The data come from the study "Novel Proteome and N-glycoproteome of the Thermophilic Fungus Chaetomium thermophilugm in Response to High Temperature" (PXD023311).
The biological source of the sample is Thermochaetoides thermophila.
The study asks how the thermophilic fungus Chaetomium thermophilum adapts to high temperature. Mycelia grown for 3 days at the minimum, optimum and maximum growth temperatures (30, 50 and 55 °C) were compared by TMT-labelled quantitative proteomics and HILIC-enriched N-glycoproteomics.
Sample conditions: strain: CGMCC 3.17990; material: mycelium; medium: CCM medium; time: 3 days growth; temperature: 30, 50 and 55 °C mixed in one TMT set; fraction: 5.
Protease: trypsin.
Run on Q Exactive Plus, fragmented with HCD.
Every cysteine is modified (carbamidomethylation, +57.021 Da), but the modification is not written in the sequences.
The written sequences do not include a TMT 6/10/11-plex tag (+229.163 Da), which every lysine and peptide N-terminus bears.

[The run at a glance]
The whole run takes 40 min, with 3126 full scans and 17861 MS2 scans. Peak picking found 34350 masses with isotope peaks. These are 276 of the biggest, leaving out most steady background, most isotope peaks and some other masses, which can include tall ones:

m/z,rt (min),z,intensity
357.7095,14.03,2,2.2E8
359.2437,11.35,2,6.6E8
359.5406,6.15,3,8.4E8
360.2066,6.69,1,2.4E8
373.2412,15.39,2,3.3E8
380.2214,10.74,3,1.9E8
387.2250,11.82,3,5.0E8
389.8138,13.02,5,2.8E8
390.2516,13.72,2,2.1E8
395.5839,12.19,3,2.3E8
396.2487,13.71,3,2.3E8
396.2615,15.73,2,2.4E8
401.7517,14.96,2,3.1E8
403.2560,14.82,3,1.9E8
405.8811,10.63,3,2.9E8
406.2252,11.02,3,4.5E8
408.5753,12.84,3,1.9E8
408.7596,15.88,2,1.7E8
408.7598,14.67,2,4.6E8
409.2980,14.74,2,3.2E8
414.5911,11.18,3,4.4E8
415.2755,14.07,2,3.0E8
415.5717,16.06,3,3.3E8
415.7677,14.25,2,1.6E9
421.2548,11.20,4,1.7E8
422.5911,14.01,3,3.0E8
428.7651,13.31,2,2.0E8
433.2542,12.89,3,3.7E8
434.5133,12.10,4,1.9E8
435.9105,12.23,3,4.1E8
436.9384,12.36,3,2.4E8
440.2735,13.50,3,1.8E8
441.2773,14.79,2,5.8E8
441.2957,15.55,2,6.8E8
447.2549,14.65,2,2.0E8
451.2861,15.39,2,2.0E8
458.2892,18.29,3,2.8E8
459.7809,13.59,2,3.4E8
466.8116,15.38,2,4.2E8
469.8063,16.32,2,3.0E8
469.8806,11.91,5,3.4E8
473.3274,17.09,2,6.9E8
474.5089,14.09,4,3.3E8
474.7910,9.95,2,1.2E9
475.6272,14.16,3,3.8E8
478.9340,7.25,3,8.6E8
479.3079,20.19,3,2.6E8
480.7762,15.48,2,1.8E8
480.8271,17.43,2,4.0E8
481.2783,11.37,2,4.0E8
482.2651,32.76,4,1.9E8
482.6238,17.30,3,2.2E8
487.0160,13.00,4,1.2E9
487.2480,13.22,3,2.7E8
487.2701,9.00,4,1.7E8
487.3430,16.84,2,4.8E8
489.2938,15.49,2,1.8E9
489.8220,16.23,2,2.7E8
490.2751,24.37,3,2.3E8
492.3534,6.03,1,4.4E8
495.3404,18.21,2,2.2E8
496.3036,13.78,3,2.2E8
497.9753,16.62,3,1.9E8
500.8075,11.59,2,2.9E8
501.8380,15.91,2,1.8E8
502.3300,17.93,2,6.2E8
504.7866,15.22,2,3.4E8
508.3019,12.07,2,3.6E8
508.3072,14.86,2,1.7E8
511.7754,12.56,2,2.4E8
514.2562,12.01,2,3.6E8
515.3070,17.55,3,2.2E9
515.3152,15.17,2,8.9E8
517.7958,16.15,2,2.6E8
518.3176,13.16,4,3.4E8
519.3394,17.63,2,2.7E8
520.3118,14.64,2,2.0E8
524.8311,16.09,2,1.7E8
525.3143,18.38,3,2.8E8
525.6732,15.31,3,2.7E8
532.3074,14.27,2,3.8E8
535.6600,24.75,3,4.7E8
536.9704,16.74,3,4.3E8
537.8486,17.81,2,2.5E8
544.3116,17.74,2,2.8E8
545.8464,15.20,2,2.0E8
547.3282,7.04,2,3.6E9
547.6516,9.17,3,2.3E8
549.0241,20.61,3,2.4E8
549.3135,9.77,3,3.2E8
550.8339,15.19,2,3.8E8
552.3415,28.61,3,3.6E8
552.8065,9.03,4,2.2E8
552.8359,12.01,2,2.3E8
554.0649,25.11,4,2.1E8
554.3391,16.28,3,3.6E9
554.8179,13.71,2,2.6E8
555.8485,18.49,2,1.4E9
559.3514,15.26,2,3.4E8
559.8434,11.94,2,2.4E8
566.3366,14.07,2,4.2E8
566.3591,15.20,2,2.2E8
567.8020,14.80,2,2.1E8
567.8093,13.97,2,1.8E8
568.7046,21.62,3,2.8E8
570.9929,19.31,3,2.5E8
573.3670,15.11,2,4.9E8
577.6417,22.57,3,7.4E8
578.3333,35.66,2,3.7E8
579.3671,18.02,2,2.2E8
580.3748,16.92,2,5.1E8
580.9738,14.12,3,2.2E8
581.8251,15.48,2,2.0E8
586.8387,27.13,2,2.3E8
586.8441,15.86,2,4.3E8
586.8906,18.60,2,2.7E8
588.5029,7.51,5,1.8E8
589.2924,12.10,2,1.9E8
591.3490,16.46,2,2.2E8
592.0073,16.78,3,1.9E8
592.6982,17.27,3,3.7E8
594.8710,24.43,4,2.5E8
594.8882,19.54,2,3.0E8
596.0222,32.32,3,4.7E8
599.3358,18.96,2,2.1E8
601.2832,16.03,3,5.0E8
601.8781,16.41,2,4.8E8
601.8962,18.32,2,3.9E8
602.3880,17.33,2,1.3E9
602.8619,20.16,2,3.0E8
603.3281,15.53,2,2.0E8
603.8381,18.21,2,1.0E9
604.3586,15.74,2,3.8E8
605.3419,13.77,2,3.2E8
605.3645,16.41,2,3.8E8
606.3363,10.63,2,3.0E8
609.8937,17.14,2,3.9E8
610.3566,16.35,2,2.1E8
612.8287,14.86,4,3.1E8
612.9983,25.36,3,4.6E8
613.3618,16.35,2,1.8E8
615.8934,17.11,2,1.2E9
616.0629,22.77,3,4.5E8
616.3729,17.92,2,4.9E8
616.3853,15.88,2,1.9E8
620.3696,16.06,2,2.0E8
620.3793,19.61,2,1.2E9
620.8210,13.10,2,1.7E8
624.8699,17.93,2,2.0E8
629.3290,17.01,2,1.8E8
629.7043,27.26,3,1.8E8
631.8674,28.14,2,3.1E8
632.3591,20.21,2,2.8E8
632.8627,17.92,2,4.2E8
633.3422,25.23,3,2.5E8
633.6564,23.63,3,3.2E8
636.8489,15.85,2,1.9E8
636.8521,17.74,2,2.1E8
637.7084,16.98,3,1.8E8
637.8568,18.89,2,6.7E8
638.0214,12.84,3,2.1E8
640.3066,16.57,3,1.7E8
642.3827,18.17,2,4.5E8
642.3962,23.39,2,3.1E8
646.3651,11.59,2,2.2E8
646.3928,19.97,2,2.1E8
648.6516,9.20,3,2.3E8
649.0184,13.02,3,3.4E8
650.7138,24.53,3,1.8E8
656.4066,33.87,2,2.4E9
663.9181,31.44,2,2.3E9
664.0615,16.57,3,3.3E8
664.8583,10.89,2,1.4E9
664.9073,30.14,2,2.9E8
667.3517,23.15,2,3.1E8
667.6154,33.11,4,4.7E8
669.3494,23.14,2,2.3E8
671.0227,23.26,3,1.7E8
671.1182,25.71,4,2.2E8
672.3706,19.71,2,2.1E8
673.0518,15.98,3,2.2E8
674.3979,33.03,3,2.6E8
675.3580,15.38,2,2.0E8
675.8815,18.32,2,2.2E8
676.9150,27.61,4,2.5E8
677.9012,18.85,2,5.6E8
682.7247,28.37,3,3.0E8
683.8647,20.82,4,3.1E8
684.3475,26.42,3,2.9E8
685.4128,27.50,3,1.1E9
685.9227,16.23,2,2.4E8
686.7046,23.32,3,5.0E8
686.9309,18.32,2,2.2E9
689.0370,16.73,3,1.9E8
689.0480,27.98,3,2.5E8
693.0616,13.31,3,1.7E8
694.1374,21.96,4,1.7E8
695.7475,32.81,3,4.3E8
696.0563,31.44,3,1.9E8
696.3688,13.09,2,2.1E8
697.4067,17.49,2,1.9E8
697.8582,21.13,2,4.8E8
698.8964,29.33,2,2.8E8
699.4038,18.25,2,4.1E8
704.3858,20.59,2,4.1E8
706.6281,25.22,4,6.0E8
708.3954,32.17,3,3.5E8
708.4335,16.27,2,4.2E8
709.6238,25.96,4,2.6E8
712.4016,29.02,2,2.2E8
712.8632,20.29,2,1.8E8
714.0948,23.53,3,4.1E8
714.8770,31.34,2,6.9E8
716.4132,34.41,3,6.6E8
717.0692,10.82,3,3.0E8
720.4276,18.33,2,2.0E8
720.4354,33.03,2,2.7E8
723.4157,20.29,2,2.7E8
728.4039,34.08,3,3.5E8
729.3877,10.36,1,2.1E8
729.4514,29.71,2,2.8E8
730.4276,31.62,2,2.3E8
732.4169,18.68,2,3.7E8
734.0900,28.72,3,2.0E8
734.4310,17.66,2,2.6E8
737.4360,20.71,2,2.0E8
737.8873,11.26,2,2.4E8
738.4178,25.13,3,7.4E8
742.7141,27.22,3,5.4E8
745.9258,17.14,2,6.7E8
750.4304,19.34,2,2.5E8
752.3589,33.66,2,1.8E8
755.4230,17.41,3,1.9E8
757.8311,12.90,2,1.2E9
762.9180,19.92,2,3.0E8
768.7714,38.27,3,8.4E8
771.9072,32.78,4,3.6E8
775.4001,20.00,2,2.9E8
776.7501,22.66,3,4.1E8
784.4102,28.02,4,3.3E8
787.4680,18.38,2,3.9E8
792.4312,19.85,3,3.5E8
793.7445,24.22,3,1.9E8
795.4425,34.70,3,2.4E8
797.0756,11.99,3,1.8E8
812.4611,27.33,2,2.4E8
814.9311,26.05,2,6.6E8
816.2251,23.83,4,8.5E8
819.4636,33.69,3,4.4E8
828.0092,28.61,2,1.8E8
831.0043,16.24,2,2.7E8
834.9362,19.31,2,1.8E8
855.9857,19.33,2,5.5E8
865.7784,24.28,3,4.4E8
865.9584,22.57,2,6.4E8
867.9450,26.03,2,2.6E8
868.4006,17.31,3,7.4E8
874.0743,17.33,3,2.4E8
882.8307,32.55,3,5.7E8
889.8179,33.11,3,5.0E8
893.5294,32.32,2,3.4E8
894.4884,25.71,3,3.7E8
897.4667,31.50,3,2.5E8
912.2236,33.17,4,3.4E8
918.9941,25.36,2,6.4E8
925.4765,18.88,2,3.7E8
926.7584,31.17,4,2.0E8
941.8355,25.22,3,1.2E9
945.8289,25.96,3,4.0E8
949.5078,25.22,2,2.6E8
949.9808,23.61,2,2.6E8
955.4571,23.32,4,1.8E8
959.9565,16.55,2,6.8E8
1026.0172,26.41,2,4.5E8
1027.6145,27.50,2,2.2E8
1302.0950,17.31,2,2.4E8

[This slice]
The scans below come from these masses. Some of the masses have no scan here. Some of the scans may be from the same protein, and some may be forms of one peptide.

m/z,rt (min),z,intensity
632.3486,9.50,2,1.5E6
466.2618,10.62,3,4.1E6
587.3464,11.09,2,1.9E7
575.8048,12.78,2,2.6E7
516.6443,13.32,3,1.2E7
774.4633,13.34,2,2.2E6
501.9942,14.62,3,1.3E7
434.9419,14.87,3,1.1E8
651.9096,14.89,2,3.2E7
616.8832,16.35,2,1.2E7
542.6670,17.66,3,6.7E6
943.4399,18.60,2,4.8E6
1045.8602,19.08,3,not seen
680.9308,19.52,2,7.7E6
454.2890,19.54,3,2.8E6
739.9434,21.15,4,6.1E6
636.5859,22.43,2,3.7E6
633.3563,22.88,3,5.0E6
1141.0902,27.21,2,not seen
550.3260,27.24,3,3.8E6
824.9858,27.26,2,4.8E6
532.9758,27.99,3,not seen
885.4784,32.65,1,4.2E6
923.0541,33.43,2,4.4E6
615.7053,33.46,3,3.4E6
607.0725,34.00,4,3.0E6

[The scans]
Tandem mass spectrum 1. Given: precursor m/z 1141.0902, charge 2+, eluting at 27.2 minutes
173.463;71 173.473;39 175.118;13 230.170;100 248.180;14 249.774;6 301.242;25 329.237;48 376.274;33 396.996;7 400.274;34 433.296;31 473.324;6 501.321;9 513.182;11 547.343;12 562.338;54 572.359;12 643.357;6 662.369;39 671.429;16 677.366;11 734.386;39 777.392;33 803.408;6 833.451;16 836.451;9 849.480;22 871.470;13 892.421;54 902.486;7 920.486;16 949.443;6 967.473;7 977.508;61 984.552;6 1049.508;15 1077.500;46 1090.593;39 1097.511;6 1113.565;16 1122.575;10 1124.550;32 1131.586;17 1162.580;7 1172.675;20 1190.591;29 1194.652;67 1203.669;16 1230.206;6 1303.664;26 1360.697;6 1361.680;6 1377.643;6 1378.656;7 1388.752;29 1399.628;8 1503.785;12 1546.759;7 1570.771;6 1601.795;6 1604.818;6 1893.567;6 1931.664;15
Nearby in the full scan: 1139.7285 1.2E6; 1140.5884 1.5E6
Assigned peaks: 376.27: y1 +K, 433.30: y2 +G, 562.34: y3 +E, 677.37: y4 +D, 734.39: y5 +G, 833.45: y6 +V, 920.49: y7 +S, 977.51: y8 +G, 1090.59: y9 +L, 1203.67: y10 +I, 1388.75: y12 +GQ, 1503.79: y13 +D, 329.24: b1 +V, 400.27: b2 +A, 547.34: b3 +F, 662.37: b4 +D, 777.39: b5 +D, 892.42: b6 +D, 949.44: b7 +G, 1077.50: b8 +Q, 1190.59: b9 +I, 1303.66: b10 +L, 1360.70: b11 +G, 1601.80: y14-NH3, 967.47: y17-H2O^2, 301.24: a1, 1049.51: a8, 1131.59: parent-H2O^2, 230.17: intact tag
Candidate peptides:
* VAFDDDGQILGSVGDEGK as its M+1 isotope	near certain, 99%

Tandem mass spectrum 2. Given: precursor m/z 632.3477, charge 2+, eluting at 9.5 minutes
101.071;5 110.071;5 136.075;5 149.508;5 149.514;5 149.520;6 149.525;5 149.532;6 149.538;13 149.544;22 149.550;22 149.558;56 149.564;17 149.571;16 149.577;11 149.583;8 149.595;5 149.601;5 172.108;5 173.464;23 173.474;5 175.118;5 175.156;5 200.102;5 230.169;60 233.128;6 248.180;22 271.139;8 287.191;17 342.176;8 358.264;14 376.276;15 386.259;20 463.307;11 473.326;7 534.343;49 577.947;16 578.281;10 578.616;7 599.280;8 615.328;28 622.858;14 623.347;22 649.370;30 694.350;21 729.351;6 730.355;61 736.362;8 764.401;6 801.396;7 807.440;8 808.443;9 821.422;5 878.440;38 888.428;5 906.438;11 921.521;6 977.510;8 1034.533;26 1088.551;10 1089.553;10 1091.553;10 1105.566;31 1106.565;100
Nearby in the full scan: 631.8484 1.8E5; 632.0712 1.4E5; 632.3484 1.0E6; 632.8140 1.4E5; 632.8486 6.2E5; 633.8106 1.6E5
Assigned peaks: 376.28: y1 +K, 463.31: y2 +S, 534.34: y3 +A, 649.37: y4 +D, 764.40: y5 +D, 821.42: y6 +G, 878.44: y7 +G, 977.51: y8 +V, 287.19: b1 +G, 386.26: b2 +V, 615.33: b5 +GGD, 730.36: b6 +D, 801.40: b7 +A, 888.43: b8 +S, 358.26: a2, 623.35: parent-H2O^2, 230.17: intact tag
Candidate peptides:
* GVGGDDASK	near certain, 99%

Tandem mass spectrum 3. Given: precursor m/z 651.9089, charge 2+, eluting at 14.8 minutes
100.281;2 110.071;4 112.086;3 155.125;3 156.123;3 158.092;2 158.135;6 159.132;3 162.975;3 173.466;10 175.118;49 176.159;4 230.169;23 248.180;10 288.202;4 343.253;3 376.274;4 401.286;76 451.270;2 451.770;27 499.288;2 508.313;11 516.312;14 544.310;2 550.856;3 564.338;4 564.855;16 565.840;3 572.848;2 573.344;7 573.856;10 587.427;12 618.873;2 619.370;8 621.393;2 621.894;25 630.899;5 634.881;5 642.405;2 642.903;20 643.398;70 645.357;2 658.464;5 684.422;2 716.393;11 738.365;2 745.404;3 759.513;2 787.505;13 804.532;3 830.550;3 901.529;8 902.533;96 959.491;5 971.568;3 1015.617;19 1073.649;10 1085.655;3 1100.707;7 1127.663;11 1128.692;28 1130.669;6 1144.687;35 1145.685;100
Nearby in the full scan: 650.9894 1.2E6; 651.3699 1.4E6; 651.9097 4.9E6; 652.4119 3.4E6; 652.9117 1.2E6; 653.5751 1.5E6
Assigned peaks: 175.12: y1 +R, 288.20: y2 +L, 401.29: y3 +L, 516.31: y4 +D, 645.36: y5 +E, 716.39: y6 +A, 587.43: b1 +K, 658.46: b2 +A, 787.51: b3 +E, 902.53: b4 +D, 451.77: b4^2, 1015.62: b5 +L, 508.31: b5^2, 1128.69: b6 +L, 564.86: b6^2, 158.09: y1-NH3, 499.29: y4-NH3, 759.51: a3, 1100.71: a6, 642.90: parent-H2O^2, 643.40: parent-NH3^2, 112.09: R-NH3 immonium, 230.17: intact tag
Candidate peptides:
* KAEDLLR	near certain, 99%

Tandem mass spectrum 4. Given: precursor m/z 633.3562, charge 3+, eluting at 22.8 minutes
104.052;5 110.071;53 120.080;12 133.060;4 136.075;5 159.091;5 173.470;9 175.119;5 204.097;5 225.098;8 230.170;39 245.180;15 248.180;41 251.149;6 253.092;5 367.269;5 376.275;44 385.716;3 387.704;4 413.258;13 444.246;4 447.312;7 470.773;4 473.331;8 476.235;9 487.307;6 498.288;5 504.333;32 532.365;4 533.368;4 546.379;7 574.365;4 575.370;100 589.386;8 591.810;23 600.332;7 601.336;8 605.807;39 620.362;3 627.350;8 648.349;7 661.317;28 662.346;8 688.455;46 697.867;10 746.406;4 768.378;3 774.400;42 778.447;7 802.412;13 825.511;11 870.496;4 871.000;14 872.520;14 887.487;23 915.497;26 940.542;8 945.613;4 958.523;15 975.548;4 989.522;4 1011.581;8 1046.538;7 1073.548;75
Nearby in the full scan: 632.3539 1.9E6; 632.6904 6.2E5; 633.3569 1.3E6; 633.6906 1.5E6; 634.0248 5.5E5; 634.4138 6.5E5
Assigned peaks: 376.28: y1 +K, 504.33: y2 +Q, 575.37: y3 +A, 688.46: y4 +L, 825.51: y5 +H, 413.26: y5^2, 940.54: y6 +D, 470.77: y6^2, 1011.58: y7 +A, 476.24: b2 +MD, 661.32: b4 +GQ, 774.40: b5 +L, 887.49: b6 +L, 958.52: b7 +A, 1073.55: b8 +D, 605.81: b9^2 +H, 662.35: b10^2 +L, 697.87: b11^2 +A, 487.31: y2-NH3, 746.41: a5, 627.35: parent-H2O^3, 225.10: internal-DH-CO, 251.15: internal-HL, 253.09: internal-DH, 104.05: M immonium, 110.07: H immonium, 230.17: intact tag
Candidate peptides:
* MDGQLLADHLAQK	near certain, 99%

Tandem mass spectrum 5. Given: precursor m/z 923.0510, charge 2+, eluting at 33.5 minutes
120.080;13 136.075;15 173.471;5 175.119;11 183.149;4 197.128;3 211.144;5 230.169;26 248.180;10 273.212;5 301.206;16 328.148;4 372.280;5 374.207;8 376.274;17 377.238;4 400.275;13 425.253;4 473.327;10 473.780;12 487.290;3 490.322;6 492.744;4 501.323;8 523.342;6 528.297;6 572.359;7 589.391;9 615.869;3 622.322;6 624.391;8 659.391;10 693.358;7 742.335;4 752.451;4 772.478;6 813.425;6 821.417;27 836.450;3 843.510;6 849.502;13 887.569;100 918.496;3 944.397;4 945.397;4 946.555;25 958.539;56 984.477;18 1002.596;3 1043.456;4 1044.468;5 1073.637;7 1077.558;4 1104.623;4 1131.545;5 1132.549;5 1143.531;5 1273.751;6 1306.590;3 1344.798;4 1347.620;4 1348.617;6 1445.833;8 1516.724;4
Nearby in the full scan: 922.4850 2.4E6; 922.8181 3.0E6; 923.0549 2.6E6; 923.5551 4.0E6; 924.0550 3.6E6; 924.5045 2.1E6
Assigned peaks: 175.12: y1 +R, 887.57: y7, 1002.60: y8 +D, 1073.64: y9 +A, 1273.75: y11 +SI, 1344.80: y12 +A, 1445.83: y13 +T, 301.21: b1 +A, 400.28: b2 +V, 501.32: b3 +T, 572.36: b4 +A, 659.39: b5 +S, 772.48: b6 +I, 843.51: b7 +A, 958.54: b8 +D, 273.21: a1, 372.28: a2, 473.33: a3, 374.21: internal-PYL, 487.29: internal-PYLL, 136.08: Y immonium, 230.17: intact tag
Candidate peptides:
* AVTASIADPYLLIIR	near certain, 99%

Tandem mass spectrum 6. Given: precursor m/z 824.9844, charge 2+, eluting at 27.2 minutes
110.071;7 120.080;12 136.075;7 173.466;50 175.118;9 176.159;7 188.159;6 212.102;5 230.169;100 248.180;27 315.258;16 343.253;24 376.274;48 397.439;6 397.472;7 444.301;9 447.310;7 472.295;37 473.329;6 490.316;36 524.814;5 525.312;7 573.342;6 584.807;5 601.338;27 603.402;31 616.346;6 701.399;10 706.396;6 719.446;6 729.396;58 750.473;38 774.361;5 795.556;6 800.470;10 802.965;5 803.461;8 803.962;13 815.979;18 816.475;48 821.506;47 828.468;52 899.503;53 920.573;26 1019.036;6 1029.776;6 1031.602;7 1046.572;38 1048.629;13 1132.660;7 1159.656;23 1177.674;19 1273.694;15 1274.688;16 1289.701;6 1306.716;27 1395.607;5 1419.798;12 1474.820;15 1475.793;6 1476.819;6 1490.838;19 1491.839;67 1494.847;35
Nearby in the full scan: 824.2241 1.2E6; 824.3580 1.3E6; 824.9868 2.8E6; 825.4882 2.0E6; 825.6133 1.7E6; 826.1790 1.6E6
Assigned peaks: 376.27: y1 +K, 490.32: y2 +N, 603.40: y3 +L, 750.47: y4 +F, 821.51: y5 +A, 920.57: y6 +V, 1048.63: y7 +Q, 524.81: y7^2, 1177.67: y8 +E, 1306.72: y9 +E, 343.25: b1 +L, 472.30: b2 +E, 601.34: b3 +E, 729.40: b4 +Q, 828.47: b5 +V, 899.50: b6 +A, 1046.57: b7 +F, 1159.66: b8 +L, 1273.69: b9 +N, 1031.60: y7-NH3, 1289.70: y9-NH3, 315.26: a1, 444.30: a2, 573.34: a3, 701.40: a4, 800.47: a5, 815.98: parent-H2O^2, 816.48: parent-NH3^2, 120.08: F immonium, 230.17: intact tag, 1274.69: b9 13C
Candidate peptides:
* LEEQVAFLNK	near certain, 99%

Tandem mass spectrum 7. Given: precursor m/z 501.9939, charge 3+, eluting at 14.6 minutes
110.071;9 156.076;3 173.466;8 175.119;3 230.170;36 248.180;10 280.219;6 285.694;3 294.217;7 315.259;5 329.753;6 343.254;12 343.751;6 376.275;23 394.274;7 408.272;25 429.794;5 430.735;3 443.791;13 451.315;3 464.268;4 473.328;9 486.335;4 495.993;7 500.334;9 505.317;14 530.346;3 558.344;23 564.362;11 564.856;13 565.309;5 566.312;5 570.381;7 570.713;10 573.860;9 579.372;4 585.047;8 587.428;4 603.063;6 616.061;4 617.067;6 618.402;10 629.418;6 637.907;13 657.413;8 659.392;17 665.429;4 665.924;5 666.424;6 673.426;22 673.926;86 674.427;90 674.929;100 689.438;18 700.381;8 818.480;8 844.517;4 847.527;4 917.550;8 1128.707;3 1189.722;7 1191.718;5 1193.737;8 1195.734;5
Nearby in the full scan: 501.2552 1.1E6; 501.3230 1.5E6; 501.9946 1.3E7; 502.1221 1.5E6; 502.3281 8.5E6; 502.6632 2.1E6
Assigned peaks: 376.28: y1 +K, 505.32: y2 +E, 618.40: y3 +L, 689.44: y4 +A, 818.48: y5 +E, 917.55: y6 +V, 587.43: b1 +K, 294.22: b1^2, 343.75: b2^2 +V, 408.27: b3^2 +E, 443.79: b4^2 +A, 500.33: b5^2 +L, 1128.71: b6 +E, 564.86: b6^2, 495.99: parent-H2O^3, 230.17: intact tag
Candidate peptides:
* KVEALEK	near certain, 99%

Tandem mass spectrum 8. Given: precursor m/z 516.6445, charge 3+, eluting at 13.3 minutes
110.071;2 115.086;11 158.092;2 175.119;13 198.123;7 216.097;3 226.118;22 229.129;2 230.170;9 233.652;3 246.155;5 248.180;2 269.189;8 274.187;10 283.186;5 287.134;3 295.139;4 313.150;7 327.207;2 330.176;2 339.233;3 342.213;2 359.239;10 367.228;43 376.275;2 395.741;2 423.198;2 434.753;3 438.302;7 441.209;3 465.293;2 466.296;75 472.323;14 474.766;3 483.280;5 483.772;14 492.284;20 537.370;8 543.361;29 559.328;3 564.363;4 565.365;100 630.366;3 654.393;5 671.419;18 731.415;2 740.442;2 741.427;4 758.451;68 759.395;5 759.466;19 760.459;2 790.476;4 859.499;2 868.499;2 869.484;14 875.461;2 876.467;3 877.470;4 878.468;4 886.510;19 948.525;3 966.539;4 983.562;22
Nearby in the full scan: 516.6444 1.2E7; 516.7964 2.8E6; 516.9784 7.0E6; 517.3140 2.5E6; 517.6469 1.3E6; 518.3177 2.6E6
Assigned peaks: 175.12: y1 +R, 246.16: y2 +A, 359.24: y3 +L, 472.32: y4 +I, 543.36: y5 +A, 671.42: y6 +Q, 758.45: y7 +S, 886.51: y8 +Q, 983.56: y9 +P, 492.28: y9^2, 367.23: b1 +H, 466.30: b2 +V, 233.65: b2^2, 565.37: b3 +V, 283.19: b3^2, 790.48: b5 +PQ, 395.74: b5^2, 158.09: y1-NH3, 229.13: y2-NH3, 342.21: y3-NH3, 654.39: y6-NH3, 740.44: y7-H2O, 741.43: y7-NH3, 868.50: y8-H2O, 869.48: y8-NH3, 434.75: y8-H2O^2, 966.54: y9-NH3, 483.28: y9-H2O^2, 483.77: y9-NH3^2, 859.50: b6-H2O, 339.23: a1, 438.30: a2, 537.37: a3, 198.12: internal-PQ-CO, 216.10: internal-QS, 226.12: internal-PQ, 287.13: internal-SQA, 295.14: internal-PQS-H2O, 313.15: internal-PQS, 441.21: internal-PQSQ, 110.07: H immonium, 230.17: intact tag
Candidate peptides:
* HVVPQSQAILAR	near certain, 99%

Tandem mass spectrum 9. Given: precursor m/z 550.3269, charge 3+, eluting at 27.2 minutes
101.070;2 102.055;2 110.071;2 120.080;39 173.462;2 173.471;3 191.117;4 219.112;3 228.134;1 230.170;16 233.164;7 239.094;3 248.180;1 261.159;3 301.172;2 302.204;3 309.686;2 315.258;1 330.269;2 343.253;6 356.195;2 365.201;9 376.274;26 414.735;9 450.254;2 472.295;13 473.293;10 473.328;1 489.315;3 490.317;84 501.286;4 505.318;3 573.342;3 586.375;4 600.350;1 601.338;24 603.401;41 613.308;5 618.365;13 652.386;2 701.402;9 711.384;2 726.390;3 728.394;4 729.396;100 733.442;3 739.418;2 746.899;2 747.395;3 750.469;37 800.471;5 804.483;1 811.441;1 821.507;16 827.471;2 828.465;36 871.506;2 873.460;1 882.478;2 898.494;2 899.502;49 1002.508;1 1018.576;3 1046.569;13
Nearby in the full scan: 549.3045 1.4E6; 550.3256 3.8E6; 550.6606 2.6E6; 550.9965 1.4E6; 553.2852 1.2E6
Same neutral mass as scan 6, at another charge and at about the same time. The peaks in common include scan 6's b5, b6, b7, y1, y2, y3, y4 and y5.
Assigned peaks: 376.27: y1 +K, 490.32: y2 +N, 603.40: y3 +L, 302.20: y3^2, 750.47: y4 +F, 821.51: y5 +A, 343.25: b1 +L, 472.30: b2 +E, 601.34: b3 +E, 729.40: b4 +Q, 828.47: b5 +V, 899.50: b6 +A, 1046.57: b7 +F, 473.29: y2-NH3, 586.38: y3-NH3, 733.44: y4-NH3, 804.48: y5-NH3, 711.38: b4-H2O, 811.44: b5-NH3, 882.48: b6-NH3, 315.26: a1, 573.34: a3, 701.40: a4, 800.47: a5, 871.51: a6, 1018.58: a7, 191.12: internal-AF-CO, 219.11: internal-AF, 228.13: internal-QV, 233.16: internal-FL-CO, 261.16: internal-FL, 101.07: Q immonium, 102.06: E immonium, 120.08: F immonium, 230.17: intact tag
Candidate peptides:
* LEEQVAFLNK	near certain, 99%

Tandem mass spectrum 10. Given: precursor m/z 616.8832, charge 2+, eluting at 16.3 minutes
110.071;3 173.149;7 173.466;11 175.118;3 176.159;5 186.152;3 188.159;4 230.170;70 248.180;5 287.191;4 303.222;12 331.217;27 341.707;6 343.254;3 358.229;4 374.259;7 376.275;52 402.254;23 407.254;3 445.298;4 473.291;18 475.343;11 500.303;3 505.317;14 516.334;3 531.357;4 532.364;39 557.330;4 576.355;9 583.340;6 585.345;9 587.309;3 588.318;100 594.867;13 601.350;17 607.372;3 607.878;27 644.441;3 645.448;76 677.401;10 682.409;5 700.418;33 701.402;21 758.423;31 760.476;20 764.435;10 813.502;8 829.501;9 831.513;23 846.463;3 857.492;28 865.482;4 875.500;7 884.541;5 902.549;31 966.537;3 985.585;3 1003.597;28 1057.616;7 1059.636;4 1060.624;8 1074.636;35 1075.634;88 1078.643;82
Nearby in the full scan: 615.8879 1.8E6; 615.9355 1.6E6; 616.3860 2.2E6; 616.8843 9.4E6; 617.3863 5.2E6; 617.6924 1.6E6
Assigned peaks: 376.28: y1 +K, 475.34: y2 +V, 532.36: y3 +G, 645.45: y4 +L, 760.48: y5 +D, 831.51: y6 +A, 902.55: y7 +A, 331.22: b1 +T, 402.25: b2 +A, 473.29: b3 +A, 588.32: b4 +D, 701.40: b5 +L, 758.42: b6 +G, 857.49: b7 +V, 813.50: y6-H2O, 407.25: y6-H2O^2, 884.54: y7-H2O, 303.22: a1, 374.26: a2, 445.30: a3, 829.50: a7, 607.88: parent-H2O^2, 230.17: intact tag
Candidate peptides:
* TAADLGVK	near certain, 99%
Likely co-fragmented peptide: AAGATVIATTSTAEK (3+, m/z 617.36): 500.30: b4, 505.32: y2, 576.36: y3, 601.35: b5, 677.40: y4, 700.42: b6, 764.44: y5, 865.48: y6, 985.59: b9

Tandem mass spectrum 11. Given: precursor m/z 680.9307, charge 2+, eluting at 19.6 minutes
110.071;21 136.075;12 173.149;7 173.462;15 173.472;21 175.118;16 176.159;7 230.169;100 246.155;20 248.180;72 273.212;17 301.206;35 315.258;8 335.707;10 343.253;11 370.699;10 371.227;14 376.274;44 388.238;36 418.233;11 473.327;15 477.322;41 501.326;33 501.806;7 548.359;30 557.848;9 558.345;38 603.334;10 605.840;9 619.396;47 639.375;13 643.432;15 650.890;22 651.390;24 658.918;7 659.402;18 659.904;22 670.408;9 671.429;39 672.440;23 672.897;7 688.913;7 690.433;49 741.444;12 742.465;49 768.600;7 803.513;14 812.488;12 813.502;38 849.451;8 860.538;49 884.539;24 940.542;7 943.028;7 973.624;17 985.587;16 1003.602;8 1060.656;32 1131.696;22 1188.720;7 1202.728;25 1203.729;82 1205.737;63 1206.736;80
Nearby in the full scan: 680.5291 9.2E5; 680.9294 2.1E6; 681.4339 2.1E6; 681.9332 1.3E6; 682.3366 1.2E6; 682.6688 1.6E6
Assigned peaks: 376.27: y1 +K, 477.32: y2 +T, 548.36: y3 +A, 619.40: y4 +A, 690.43: y5 +A, 803.51: y6 +L, 860.54: y7 +G, 973.62: y8 +L, 1060.66: y9 +S, 301.21: b1 +A, 388.24: b2 +S, 501.33: b3 +L, 558.35: b4 +G, 671.43: b5 +L, 742.47: b6 +A, 813.50: b7 +A, 884.54: b8 +A, 985.59: b9 +T, 273.21: a1, 473.33: a3, 643.43: a5, 371.23: internal-SLGL, 230.17: intact tag
Candidate peptides:
* ASLGLAAATK	near certain, 99%

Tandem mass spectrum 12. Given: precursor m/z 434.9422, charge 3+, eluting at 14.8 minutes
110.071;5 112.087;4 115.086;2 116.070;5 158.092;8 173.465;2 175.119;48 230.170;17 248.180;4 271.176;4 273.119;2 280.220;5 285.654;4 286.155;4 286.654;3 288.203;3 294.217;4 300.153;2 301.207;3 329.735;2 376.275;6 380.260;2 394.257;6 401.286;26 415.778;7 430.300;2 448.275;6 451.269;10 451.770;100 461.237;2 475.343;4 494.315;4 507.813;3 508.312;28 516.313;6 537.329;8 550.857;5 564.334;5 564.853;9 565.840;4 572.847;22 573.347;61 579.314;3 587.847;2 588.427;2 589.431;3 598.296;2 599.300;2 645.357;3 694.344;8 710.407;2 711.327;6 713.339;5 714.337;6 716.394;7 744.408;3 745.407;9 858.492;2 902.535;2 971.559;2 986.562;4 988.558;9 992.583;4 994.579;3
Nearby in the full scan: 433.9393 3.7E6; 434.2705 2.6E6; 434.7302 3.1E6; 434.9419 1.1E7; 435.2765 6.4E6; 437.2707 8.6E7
The same neutral mass as scan 3, at another charge and at about the same time. The peaks in common include that scan's b5^2, b6^2, y1, y2, y3, y4, y5 and y6.
Assigned peaks: 175.12: y1 +R, 288.20: y2 +L, 401.29: y3 +L, 516.31: y4 +D, 645.36: y5 +E, 716.39: y6 +A, 294.22: b1^2 +K, 329.74: b2^2 +A, 394.26: b3^2 +E, 902.54: b4 +D, 451.77: b4^2, 508.31: b5^2 +L, 564.85: b6^2 +L, 158.09: y1-NH3, 271.18: y2-NH3, 112.09: R-NH3 immonium, 230.17: intact tag
Candidate peptides:
* KAEDLLR	near certain, 99%

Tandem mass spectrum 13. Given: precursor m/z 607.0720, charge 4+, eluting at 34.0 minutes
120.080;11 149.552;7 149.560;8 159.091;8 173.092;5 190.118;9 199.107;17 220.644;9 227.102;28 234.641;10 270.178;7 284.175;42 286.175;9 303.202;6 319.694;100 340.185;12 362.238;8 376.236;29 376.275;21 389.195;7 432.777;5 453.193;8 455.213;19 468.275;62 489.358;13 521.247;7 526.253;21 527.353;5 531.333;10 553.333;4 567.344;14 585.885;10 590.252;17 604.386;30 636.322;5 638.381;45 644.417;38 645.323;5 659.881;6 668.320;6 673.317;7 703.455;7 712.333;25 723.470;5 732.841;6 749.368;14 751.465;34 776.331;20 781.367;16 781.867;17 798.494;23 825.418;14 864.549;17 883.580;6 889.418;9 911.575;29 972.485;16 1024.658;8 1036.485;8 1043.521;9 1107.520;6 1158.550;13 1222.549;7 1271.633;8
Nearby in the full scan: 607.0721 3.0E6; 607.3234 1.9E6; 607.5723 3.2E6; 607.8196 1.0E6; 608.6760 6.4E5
Assigned peaks: 453.19: y3 +MM(+15.99)R, 227.10: y3^2, 590.25: y4 +H, 776.33: y5 +W, 889.42: y6 +L, 1036.49: y7 +F, 1107.52: y8 +A, 1222.55: y9 +D, 668.32: y10^2 +L, 732.84: y11^2 +E, 781.37: y12^2 +P, 521.25: y12^3, 468.28: b2 +TH, 234.64: b2^2, 567.34: b3 +V, 284.18: b3^2, 638.38: b4 +A, 319.69: b4^2, 751.47: b5 +L, 376.24: b5^2, 864.55: b6 +L, 432.78: b6^2, 659.88: b10^2, 389.20: y3-CH4SO, 526.25: y4-CH4SO, 712.33: y5-CH4SO, 825.42: y6-CH4SO, 972.49: y7-CH4SO, 1043.52: y8-CH4SO, 1158.55: y9-CH4SO, 1271.63: y10-CH4SO, 636.32: y10-CH4SO^2, 749.37: y12-CH4SO^2, 723.47: a5, 340.19: internal-LPE, 455.21: internal-PELD, 673.32: internal-PELDAF, 120.08: F immonium, 159.09: W immonium, 781.87: y12^2 13C
Candidate peptides:
* THVALLPELDAFLWHMM(+15.99)R	toss-up, 55%
* THVALLPELDAFLWHM(+15.99)MR	toss-up, 45%

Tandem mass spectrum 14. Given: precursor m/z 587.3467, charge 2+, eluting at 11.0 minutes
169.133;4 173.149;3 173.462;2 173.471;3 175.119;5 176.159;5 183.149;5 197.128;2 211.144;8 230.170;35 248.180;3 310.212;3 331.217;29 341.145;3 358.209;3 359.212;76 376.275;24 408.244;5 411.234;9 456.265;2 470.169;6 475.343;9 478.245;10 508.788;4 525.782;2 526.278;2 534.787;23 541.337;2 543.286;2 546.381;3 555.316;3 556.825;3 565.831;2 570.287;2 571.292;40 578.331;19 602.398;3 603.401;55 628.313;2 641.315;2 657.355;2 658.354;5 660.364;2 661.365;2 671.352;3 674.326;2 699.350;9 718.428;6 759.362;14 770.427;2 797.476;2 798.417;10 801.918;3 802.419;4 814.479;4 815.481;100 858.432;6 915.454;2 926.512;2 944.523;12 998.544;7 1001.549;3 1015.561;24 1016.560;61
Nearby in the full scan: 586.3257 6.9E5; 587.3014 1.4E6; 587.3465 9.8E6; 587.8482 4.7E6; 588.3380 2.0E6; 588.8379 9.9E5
Assigned peaks: 376.28: y1 +K, 475.34: y2 +V, 546.38: y3 +A, 603.40: y4 +G, 718.43: y5 +D, 815.48: y6 +P, 408.24: y6^2, 359.21: b1 +E, 456.27: b2 +P, 571.29: b3 +D, 628.31: b4 +G, 699.35: b5 +A, 798.42: b6 +V, 797.48: y6-H2O, 331.22: a1, 671.35: a5, 770.43: a6, 341.15: internal-PDGA, 230.17: intact tag
Candidate peptides:
* EPDGAVK	near certain, 99%

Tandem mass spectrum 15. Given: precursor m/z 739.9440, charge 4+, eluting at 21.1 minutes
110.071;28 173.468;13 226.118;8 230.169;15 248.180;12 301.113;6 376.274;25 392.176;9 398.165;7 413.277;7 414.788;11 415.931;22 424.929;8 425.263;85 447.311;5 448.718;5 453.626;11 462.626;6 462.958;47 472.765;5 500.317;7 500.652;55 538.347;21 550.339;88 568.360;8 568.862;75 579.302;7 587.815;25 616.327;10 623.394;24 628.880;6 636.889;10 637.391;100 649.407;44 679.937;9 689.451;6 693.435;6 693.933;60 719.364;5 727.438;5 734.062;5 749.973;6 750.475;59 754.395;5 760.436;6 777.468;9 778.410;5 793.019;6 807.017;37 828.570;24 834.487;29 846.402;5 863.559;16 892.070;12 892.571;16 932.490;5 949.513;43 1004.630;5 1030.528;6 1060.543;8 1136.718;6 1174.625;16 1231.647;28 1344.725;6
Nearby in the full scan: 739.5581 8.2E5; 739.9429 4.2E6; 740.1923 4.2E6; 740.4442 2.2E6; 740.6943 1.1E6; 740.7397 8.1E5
Assigned peaks: 376.27: y1 +K, 550.34: y3 +SS, 649.41: y4 +V, 777.47: y5 +Q, 834.49: y6 +G, 949.51: y7 +N(+0.98), 1174.63: y9 +PQ, 587.82: y9^2, 1231.65: y10 +G, 616.33: y10^2, 1344.73: y11 +L, 828.57: b4, 414.79: b4^2, 1136.72: b7 +PPN, 568.86: b7^2, 637.39: b8^2 +H, 425.26: b8^3, 693.93: b9^2 +I, 462.96: b9^3, 750.48: b10^2 +I, 500.65: b10^3, 807.02: b11^2 +L, 538.35: b11^3, 863.56: b12^2 +L, 892.07: b13^2 +G, 1004.63: b15^2 +PQ, 727.44: b17^3 +N(+0.98)G, 760.44: y5-NH3, 932.49: y7-NH3, 1060.54: y8-NH3, 579.30: y9-NH3^2, 628.88: b8-NH3^2, 226.12: internal-PQ, 301.11: internal-QN(+0.98)G, 398.17: internal-GPQN(+0.98), 110.07: H immonium, 230.17: intact tag, 892.57: b13^2 13C
Candidate peptides:
* KAGLPPNHIILLGPQN(+0.98)GQVSSK	near certain, 99%

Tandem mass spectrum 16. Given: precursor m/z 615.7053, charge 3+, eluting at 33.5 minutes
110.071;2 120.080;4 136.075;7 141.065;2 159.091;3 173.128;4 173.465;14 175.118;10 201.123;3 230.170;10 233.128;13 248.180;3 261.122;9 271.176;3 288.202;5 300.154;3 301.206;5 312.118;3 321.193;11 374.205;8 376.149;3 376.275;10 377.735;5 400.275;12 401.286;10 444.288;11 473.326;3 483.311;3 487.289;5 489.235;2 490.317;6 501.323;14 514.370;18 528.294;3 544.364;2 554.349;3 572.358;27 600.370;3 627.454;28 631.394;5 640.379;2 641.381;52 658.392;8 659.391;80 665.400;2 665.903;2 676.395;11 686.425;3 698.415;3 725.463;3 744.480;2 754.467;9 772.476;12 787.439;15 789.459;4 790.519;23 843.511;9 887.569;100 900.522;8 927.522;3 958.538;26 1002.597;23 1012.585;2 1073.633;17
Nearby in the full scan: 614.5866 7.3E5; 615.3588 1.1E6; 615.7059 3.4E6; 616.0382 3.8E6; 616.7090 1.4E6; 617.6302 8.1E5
Same neutral mass as scan 5, at another charge and at about the same time. Shared peaks include scan 5's b5, b6, b7, b8, y1, y7, y8 and y9.
Assigned peaks: 175.12: y1 +R, 288.20: y2 +I, 401.29: y3 +I, 514.37: y4 +L, 627.45: y5 +L, 790.52: y6 +Y, 887.57: y7 +P, 444.29: y7^2, 1002.60: y8 +D, 1073.63: y9 +A, 301.21: b1 +A, 400.28: b2 +V, 501.32: b3 +T, 572.36: b4 +A, 659.39: b5 +S, 772.48: b6 +I, 843.51: b7 +A, 958.54: b8 +D, 271.18: y2-NH3, 483.31: b3-H2O, 554.35: b4-H2O, 641.38: b5-H2O, 754.47: b6-H2O, 473.33: a3, 544.36: a4, 631.39: a5, 744.48: a6, 173.13: internal-VT-CO, 201.12: internal-VT, 233.13: internal-PY-CO, 261.12: internal-PY, 300.15: internal-IAD, 374.21: internal-PYL, 376.15: internal-DPY, 487.29: internal-PYLL, 489.24: internal-DPYL, 600.37: internal-PYLLI, 136.08: Y immonium, 230.17: intact tag
Candidate peptides:
* AVTASIADPYLLIIR	near certain, 99%

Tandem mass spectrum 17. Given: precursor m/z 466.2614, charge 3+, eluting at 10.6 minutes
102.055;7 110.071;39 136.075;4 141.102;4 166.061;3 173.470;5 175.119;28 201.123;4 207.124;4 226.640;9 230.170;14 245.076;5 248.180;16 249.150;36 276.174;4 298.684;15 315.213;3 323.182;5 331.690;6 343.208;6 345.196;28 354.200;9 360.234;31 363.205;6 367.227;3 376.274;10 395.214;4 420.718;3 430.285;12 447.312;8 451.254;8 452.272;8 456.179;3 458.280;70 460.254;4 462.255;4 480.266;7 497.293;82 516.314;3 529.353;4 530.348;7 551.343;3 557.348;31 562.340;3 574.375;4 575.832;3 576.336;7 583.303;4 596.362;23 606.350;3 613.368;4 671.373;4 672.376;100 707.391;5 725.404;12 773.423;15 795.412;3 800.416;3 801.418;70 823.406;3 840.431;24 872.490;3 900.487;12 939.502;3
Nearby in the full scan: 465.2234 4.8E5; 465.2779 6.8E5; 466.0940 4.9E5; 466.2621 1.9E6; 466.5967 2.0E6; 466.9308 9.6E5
Assigned peaks: 376.27: y1 +K, 725.40: y4 +GYE, 363.21: y4^2, 840.43: y5 +D, 420.72: y5^2, 557.35: b3 +VDL, 672.38: b4 +D, 707.39: y4-H2O, 354.20: y4-H2O^2, 823.41: y5-NH3, 529.35: a3, 460.25: parent-H2O^3, 102.06: E immonium, 136.08: Y immonium, 230.17: intact tag
Candidate peptides:
* VDLDGYEK	likely, 70%

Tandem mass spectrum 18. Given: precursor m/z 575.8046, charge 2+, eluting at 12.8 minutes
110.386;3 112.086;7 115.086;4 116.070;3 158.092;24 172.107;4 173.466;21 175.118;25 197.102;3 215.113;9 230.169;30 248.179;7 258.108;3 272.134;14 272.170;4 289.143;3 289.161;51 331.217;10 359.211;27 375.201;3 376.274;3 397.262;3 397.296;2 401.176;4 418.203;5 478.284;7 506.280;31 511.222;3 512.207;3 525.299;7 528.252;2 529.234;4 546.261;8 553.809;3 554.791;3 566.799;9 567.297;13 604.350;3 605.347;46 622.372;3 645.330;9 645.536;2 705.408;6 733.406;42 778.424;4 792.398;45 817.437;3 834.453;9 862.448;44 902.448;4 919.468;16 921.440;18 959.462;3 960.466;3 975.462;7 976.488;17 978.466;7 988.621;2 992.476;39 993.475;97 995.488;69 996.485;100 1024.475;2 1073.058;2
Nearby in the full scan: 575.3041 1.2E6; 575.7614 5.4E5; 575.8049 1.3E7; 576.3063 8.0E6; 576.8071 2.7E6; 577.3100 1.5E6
Assigned peaks: 175.12: y1 +R, 289.16: y3 +GG, 418.20: y4 +E, 546.26: y5 +Q, 645.33: y6 +V, 792.40: y7 +F, 359.21: b1 +E, 506.28: b2 +F, 605.35: b3 +V, 733.41: b4 +Q, 862.45: b5 +E, 919.47: b6 +G, 976.49: b7 +G, 158.09: y1-NH3, 215.11: y2-NH3, 272.13: y3-NH3, 401.18: y4-NH3, 528.25: y5-H2O, 529.23: y5-NH3, 902.45: b6-NH3, 959.46: b7-NH3, 331.22: a1, 478.28: a2, 705.41: a4, 834.45: a5, 566.80: parent-H2O^2, 567.30: parent-NH3^2, 258.11: internal-QE, 375.20: internal-FVQ, 112.09: R-NH3 immonium, 230.17: intact tag, 960.47: b7-NH3 13C
Candidate peptides:
* EFVQEGGR	near certain, 99%

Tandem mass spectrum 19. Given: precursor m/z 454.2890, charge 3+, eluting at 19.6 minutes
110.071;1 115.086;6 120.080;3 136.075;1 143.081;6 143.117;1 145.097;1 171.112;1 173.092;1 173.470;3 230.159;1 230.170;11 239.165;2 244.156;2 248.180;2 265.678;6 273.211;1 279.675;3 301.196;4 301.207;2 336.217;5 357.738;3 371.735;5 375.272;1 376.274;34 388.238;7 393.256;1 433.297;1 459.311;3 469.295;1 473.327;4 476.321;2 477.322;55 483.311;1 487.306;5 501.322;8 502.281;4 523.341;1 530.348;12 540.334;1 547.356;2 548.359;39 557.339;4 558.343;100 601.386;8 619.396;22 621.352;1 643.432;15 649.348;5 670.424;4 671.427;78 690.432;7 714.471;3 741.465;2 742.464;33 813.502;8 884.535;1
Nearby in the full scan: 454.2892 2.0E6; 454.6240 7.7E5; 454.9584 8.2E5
The same neutral mass as scan 11, at another charge and at about the same time. Recurring here: that scan's b6, b7, b8, y1, y2, y3, y4 and y5.
Assigned peaks: 376.27: y1 +K, 477.32: y2 +T, 239.17: y2^2, 548.36: y3 +A, 619.40: y4 +A, 690.43: y5 +A, 301.21: b1 +A, 388.24: b2 +S, 501.32: b3 +L, 558.34: b4 +G, 671.43: b5 +L, 742.46: b6 +A, 813.50: b7 +A, 884.54: b8 +A, 459.31: y2-H2O, 230.16: y2-H2O^2, 530.35: y3-H2O, 265.68: y3-H2O^2, 601.39: y4-H2O, 301.20: y4-H2O^2, 393.26: y6-H2O^2, 483.31: b3-H2O, 540.33: b4-H2O, 273.21: a1, 473.33: a3, 643.43: a5, 714.47: a6, 115.09: internal-AA-CO, 143.08: internal-AA, 143.12: internal-LG-CO, 145.10: internal-AT-CO, 171.11: internal-LG, 173.09: internal-AT, 230.17: intact tag
Candidate peptides:
* ASLGLAAATK	near certain, 99%

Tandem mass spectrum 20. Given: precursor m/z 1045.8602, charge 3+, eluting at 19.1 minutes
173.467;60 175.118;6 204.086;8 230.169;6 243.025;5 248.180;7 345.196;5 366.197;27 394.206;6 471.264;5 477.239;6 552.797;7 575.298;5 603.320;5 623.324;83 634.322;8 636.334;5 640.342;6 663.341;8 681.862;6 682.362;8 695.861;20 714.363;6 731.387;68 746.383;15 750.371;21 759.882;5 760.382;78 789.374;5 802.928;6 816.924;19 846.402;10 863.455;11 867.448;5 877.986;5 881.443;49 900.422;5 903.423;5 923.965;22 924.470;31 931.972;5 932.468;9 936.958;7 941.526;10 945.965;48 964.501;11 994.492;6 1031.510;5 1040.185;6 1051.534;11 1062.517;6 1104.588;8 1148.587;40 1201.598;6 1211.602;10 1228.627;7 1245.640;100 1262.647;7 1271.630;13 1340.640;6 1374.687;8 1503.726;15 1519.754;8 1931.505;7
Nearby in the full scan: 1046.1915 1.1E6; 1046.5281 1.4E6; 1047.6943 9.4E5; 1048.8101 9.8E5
Assigned peaks: 175.12: y1 +R, 477.24: y4 +NTS, 663.34: y6 +SV, 750.37: y7 +S, 863.46: y8 +I, 964.50: y9 +T, 1051.53: y10 +S, 1148.59: y11 +P, 1245.64: y12 +P, 623.32: y12^2, 1374.69: y13 +E, 1503.73: y14 +E, 731.39: b4, 366.20: b4^2, 941.53: b6 +PI, 471.26: b6^2, 1104.59: b7 +Y, 552.80: b7^2, 603.32: b8^2 +T, 1262.65: b9 +G, 695.86: b10^2 +Q, 1519.75: b11 +E, 760.38: b11^2, 816.92: b12^2 +I, 881.44: b13^2 +E, 945.97: b14^2 +E, 994.49: b15^2 +P, 714.36: b4-NH3, 936.96: b14-H2O^2, 1271.63: b21-H2O^2, 1040.19: parent-NH3^3, 230.17: intact tag
Candidate peptides:
* RTEDPIYTGQEIEEPPSTISSVNTSR	near certain, 99%

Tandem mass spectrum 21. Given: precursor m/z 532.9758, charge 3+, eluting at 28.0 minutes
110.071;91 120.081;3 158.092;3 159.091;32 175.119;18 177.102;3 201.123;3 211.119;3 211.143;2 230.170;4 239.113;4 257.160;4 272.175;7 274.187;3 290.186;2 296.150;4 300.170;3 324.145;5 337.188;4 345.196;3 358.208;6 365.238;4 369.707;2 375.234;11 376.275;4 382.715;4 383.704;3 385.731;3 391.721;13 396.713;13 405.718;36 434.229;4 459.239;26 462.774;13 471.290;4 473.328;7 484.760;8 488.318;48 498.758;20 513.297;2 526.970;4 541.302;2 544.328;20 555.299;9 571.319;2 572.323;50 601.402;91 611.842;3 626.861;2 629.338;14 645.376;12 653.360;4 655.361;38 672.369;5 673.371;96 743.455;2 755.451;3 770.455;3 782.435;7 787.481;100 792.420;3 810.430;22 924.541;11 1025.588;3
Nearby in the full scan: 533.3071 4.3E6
Assigned peaks: 175.12: y1 +R, 274.19: y2 +V, 375.23: y3 +T, 488.32: y4 +L, 601.40: y5 +I, 787.48: y6 +W, 924.54: y7 +H, 462.77: y7^2, 1025.59: y8 +T, 513.30: y8^2, 626.86: y11^2 +GGI, 345.20: b1 +N(+0.98), 459.24: b3 +GG, 572.32: b4 +I, 673.37: b5 +T, 810.43: b6 +H, 405.72: b6^2, 498.76: b7^2 +W, 555.30: b8^2 +I, 611.84: b9^2 +L, 158.09: y1-NH3, 257.16: y2-NH3, 358.21: y3-NH3, 471.29: y4-NH3, 770.46: y6-NH3, 385.73: y6-NH3^2, 655.36: b5-H2O, 792.42: b6-H2O, 396.71: b6-H2O^2, 653.36: b10-H2O^2, 544.33: a4, 645.38: a5, 782.44: a6, 526.97: parent-H2O^3, 201.12: internal-TV, 211.12: internal-TH-CO, 239.11: internal-TH, 272.18: internal-WI-CO, 296.15: internal-HW-CO, 300.17: internal-WI, 324.15: internal-HW, 110.07: H immonium, 159.09: W immonium, 230.17: intact tag
Candidate peptides:
* N(+0.98)GGITHWILTVR	very likely, 90%

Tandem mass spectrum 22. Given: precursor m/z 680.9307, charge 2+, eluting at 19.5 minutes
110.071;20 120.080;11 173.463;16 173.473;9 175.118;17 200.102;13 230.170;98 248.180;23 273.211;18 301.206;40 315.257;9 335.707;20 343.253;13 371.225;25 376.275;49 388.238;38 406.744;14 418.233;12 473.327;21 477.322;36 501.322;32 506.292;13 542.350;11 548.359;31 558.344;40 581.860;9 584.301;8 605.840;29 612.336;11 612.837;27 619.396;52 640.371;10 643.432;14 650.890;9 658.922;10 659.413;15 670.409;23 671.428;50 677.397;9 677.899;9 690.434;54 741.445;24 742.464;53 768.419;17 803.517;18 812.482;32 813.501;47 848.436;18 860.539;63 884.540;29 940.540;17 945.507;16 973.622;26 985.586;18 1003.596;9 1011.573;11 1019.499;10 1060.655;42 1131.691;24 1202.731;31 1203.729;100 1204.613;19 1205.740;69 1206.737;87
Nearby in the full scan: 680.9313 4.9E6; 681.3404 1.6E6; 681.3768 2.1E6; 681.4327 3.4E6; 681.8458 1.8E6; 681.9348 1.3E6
The same precursor as scan 11 and at about the same time. Recurring here: that scan's y2, y3, y4, y5, y6, y7, y8 and y9.
Assigned peaks: 376.28: y1 +K, 477.32: y2 +T, 548.36: y3 +A, 619.40: y4 +A, 690.43: y5 +A, 803.52: y6 +L, 860.54: y7 +G, 973.62: y8 +L, 1060.66: y9 +S, 301.21: b1 +A, 388.24: b2 +S, 501.32: b3 +L, 558.34: b4 +G, 671.43: b5 +L, 742.46: b6 +A, 813.50: b7 +A, 884.54: b8 +A, 985.59: b9 +T, 273.21: a1, 473.33: a3, 643.43: a5, 371.23: internal-SLGL, 230.17: intact tag
Candidate peptides:
* ASLGLAAATK	near certain, 99%

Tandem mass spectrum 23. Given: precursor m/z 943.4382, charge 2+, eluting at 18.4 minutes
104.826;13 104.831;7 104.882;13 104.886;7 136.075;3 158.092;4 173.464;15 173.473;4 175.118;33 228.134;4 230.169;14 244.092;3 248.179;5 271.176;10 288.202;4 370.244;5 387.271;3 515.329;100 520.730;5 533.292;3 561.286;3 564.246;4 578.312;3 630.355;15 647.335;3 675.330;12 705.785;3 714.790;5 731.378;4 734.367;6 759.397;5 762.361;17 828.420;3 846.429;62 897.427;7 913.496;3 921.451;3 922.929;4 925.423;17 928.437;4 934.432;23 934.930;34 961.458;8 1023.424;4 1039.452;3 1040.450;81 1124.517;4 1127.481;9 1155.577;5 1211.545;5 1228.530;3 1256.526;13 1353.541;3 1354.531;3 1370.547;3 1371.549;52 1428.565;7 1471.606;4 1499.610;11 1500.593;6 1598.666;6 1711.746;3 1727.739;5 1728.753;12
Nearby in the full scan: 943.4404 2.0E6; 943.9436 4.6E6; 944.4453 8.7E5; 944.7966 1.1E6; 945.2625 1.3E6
Assigned peaks: 175.12: y1 +R, 288.20: y2 +L, 387.27: y3 +V, 515.33: y5 +GA, 630.36: y6 +D, 759.40: y7 +E, 846.43: y8 +S, 961.46: y9 +D, 1124.52: y10 +Y, 1211.55: y11 +S, 578.31: b3 +QGY, 675.33: b4 +N(-17.03), 762.36: b5 +S, 925.42: b6 +Y, 1040.45: b7 +D, 1127.48: b8 +S, 1256.53: b9 +E, 1371.55: b10 +D, 1428.57: b11 +G, 1499.61: b12 +A, 1598.67: b13 +V, 1711.75: b14 +L, 158.09: y1-NH3, 271.18: y2-NH3, 370.24: y3-NH3, 828.42: y8-H2O, 561.29: b3-NH3, 1023.42: b7-NH3, 1353.54: b10-H2O, 1354.53: b10-NH3, 647.34: a4, 734.37: a5, 897.43: a6, 1228.53: a9, 1471.61: a12, 934.43: parent-H2O^2, 934.93: parent-NH3^2, 228.13: internal-GAV, 244.09: internal-DGA, 136.08: Y immonium, 230.17: intact tag
Candidate peptides:
* QGYN(-17.03)SYDSEDGAVLR	likely, 75%
* Q(-17.03)GYNSYDSEDGAVLR	long shot, 15%

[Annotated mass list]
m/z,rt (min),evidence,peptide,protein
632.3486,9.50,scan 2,GVGGDDASK,M protein repeat protein (G0SGL6)
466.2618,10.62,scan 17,VDLDGYEK (uncertain),"Protein CFT1 (G0SCW0), if the peptide is right"
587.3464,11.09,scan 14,EPDGAVK,T-complex protein 1 subunit theta-like protein (G0S6B5)
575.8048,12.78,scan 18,EFVQEGGR,NADH:flavin oxidoreductase/NADH oxidase N-terminal domain-containing protein (G0SDS9)
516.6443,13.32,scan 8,HVVPQSQAILAR,LEM-like domain-containing protein (G0SET8)
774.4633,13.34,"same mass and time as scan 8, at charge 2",HVVPQSQAILAR,LEM-like domain-containing protein (G0SET8)
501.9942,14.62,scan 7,KVEALEK,M protein repeat protein (G0SGL6)
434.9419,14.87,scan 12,KAEDLLR,T-complex protein 1 subunit theta-like protein (G0S6B5)
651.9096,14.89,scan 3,KAEDLLR,T-complex protein 1 subunit theta-like protein (G0S6B5)
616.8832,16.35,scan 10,TAADLGVK,NADH:flavin oxidoreductase/NADH oxidase N-terminal domain-containing protein (G0SDS9)
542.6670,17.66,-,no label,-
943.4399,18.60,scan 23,QGYN(-17.03)SYDSEDGAVLR (site uncertain),T-complex protein 1 subunit theta-like protein (G0S6B5)
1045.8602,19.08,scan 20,RTEDPIYTGQEIEEPPSTISSVNTSR,LEM-like domain-containing protein (G0SET8)
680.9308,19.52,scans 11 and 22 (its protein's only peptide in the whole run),ASLGLAAATK,SEH1 (rests on one peptide)
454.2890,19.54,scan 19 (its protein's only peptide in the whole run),ASLGLAAATK,SEH1 (rests on one peptide)
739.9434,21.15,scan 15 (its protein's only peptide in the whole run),KAGLPPNHIILLGPQN(+0.98)GQVSSK,Uncharacterized protein (G0SBM5) (rests on one peptide)
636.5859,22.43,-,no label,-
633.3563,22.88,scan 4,MDGQLLADHLAQK,CSM1
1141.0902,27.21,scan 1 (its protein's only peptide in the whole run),VAFDDDGQILGSVGDEGK as its M+1 isotope,SEH1 (rests on one peptide)
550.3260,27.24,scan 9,LEEQVAFLNK,CSM1
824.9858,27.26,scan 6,LEEQVAFLNK,CSM1
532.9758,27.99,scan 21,N(+0.98)GGITHWILTVR,N-acetyltransferase-like protein (G0S7A1)
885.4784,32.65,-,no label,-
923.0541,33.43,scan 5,AVTASIADPYLLIIR,Protein CFT1 (G0SCW0)
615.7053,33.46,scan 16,AVTASIADPYLLIIR,Protein CFT1 (G0SCW0)
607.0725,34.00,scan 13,THVALLPELDAFLWHMM(+15.99)R (site uncertain),N-acetyltransferase-like protein (G0S7A1)

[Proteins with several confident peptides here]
- Scans 1, 11, 19 and 22: 2 peptides of Nucleoporin SEH1 (SEH1, G0S450, Chaetomium thermophilum). These scans cover residues 311-320 and 492-509 of its 538 residues.
- Scans 2 and 7: 2 peptides of M protein repeat protein (CTHT_0066770, G0SGL6, Chaetomium thermophilum). These scans cover residues 33-41 and 373-379 of its 589 residues.
- Scans 3, 12, 14 and 23: 3 peptides of T-complex protein 1 subunit theta-like protein (CTHT_0026160, G0S6B5, Chaetomium thermophilum). These scans cover residues 16-30, 113-119 and 226-232 of its 547 residues.
- Scans 4, 6 and 9: 2 peptides of Protein CMS1 (CSM1, G0S1B3, Chaetomium thermophilum). These scans cover residues 50-62 and 163-172 of its 251 residues.
- Scans 8 and 20: 2 peptides of LEM-like domain-containing protein (CTHT_0059670, G0SET8, Chaetomium thermophilum). These scans cover residues 51-62 and 250-275 of its 766 residues.
- Scans 10 and 18: 2 peptides of NADH:flavin oxidoreductase/NADH oxidase N-terminal domain-containing protein (CTHT_0052870, G0SDS9, Chaetomium thermophilum). These scans cover residues 365-372 and 394-401 of its 419 residues.
- Scans 13 and 21: 2 peptides of N-acetyltransferase-like protein (CTHT_0036120, G0S7A1, Chaetomium thermophilum). These scans cover residues 91-102 and 247-264 of its 406 residues.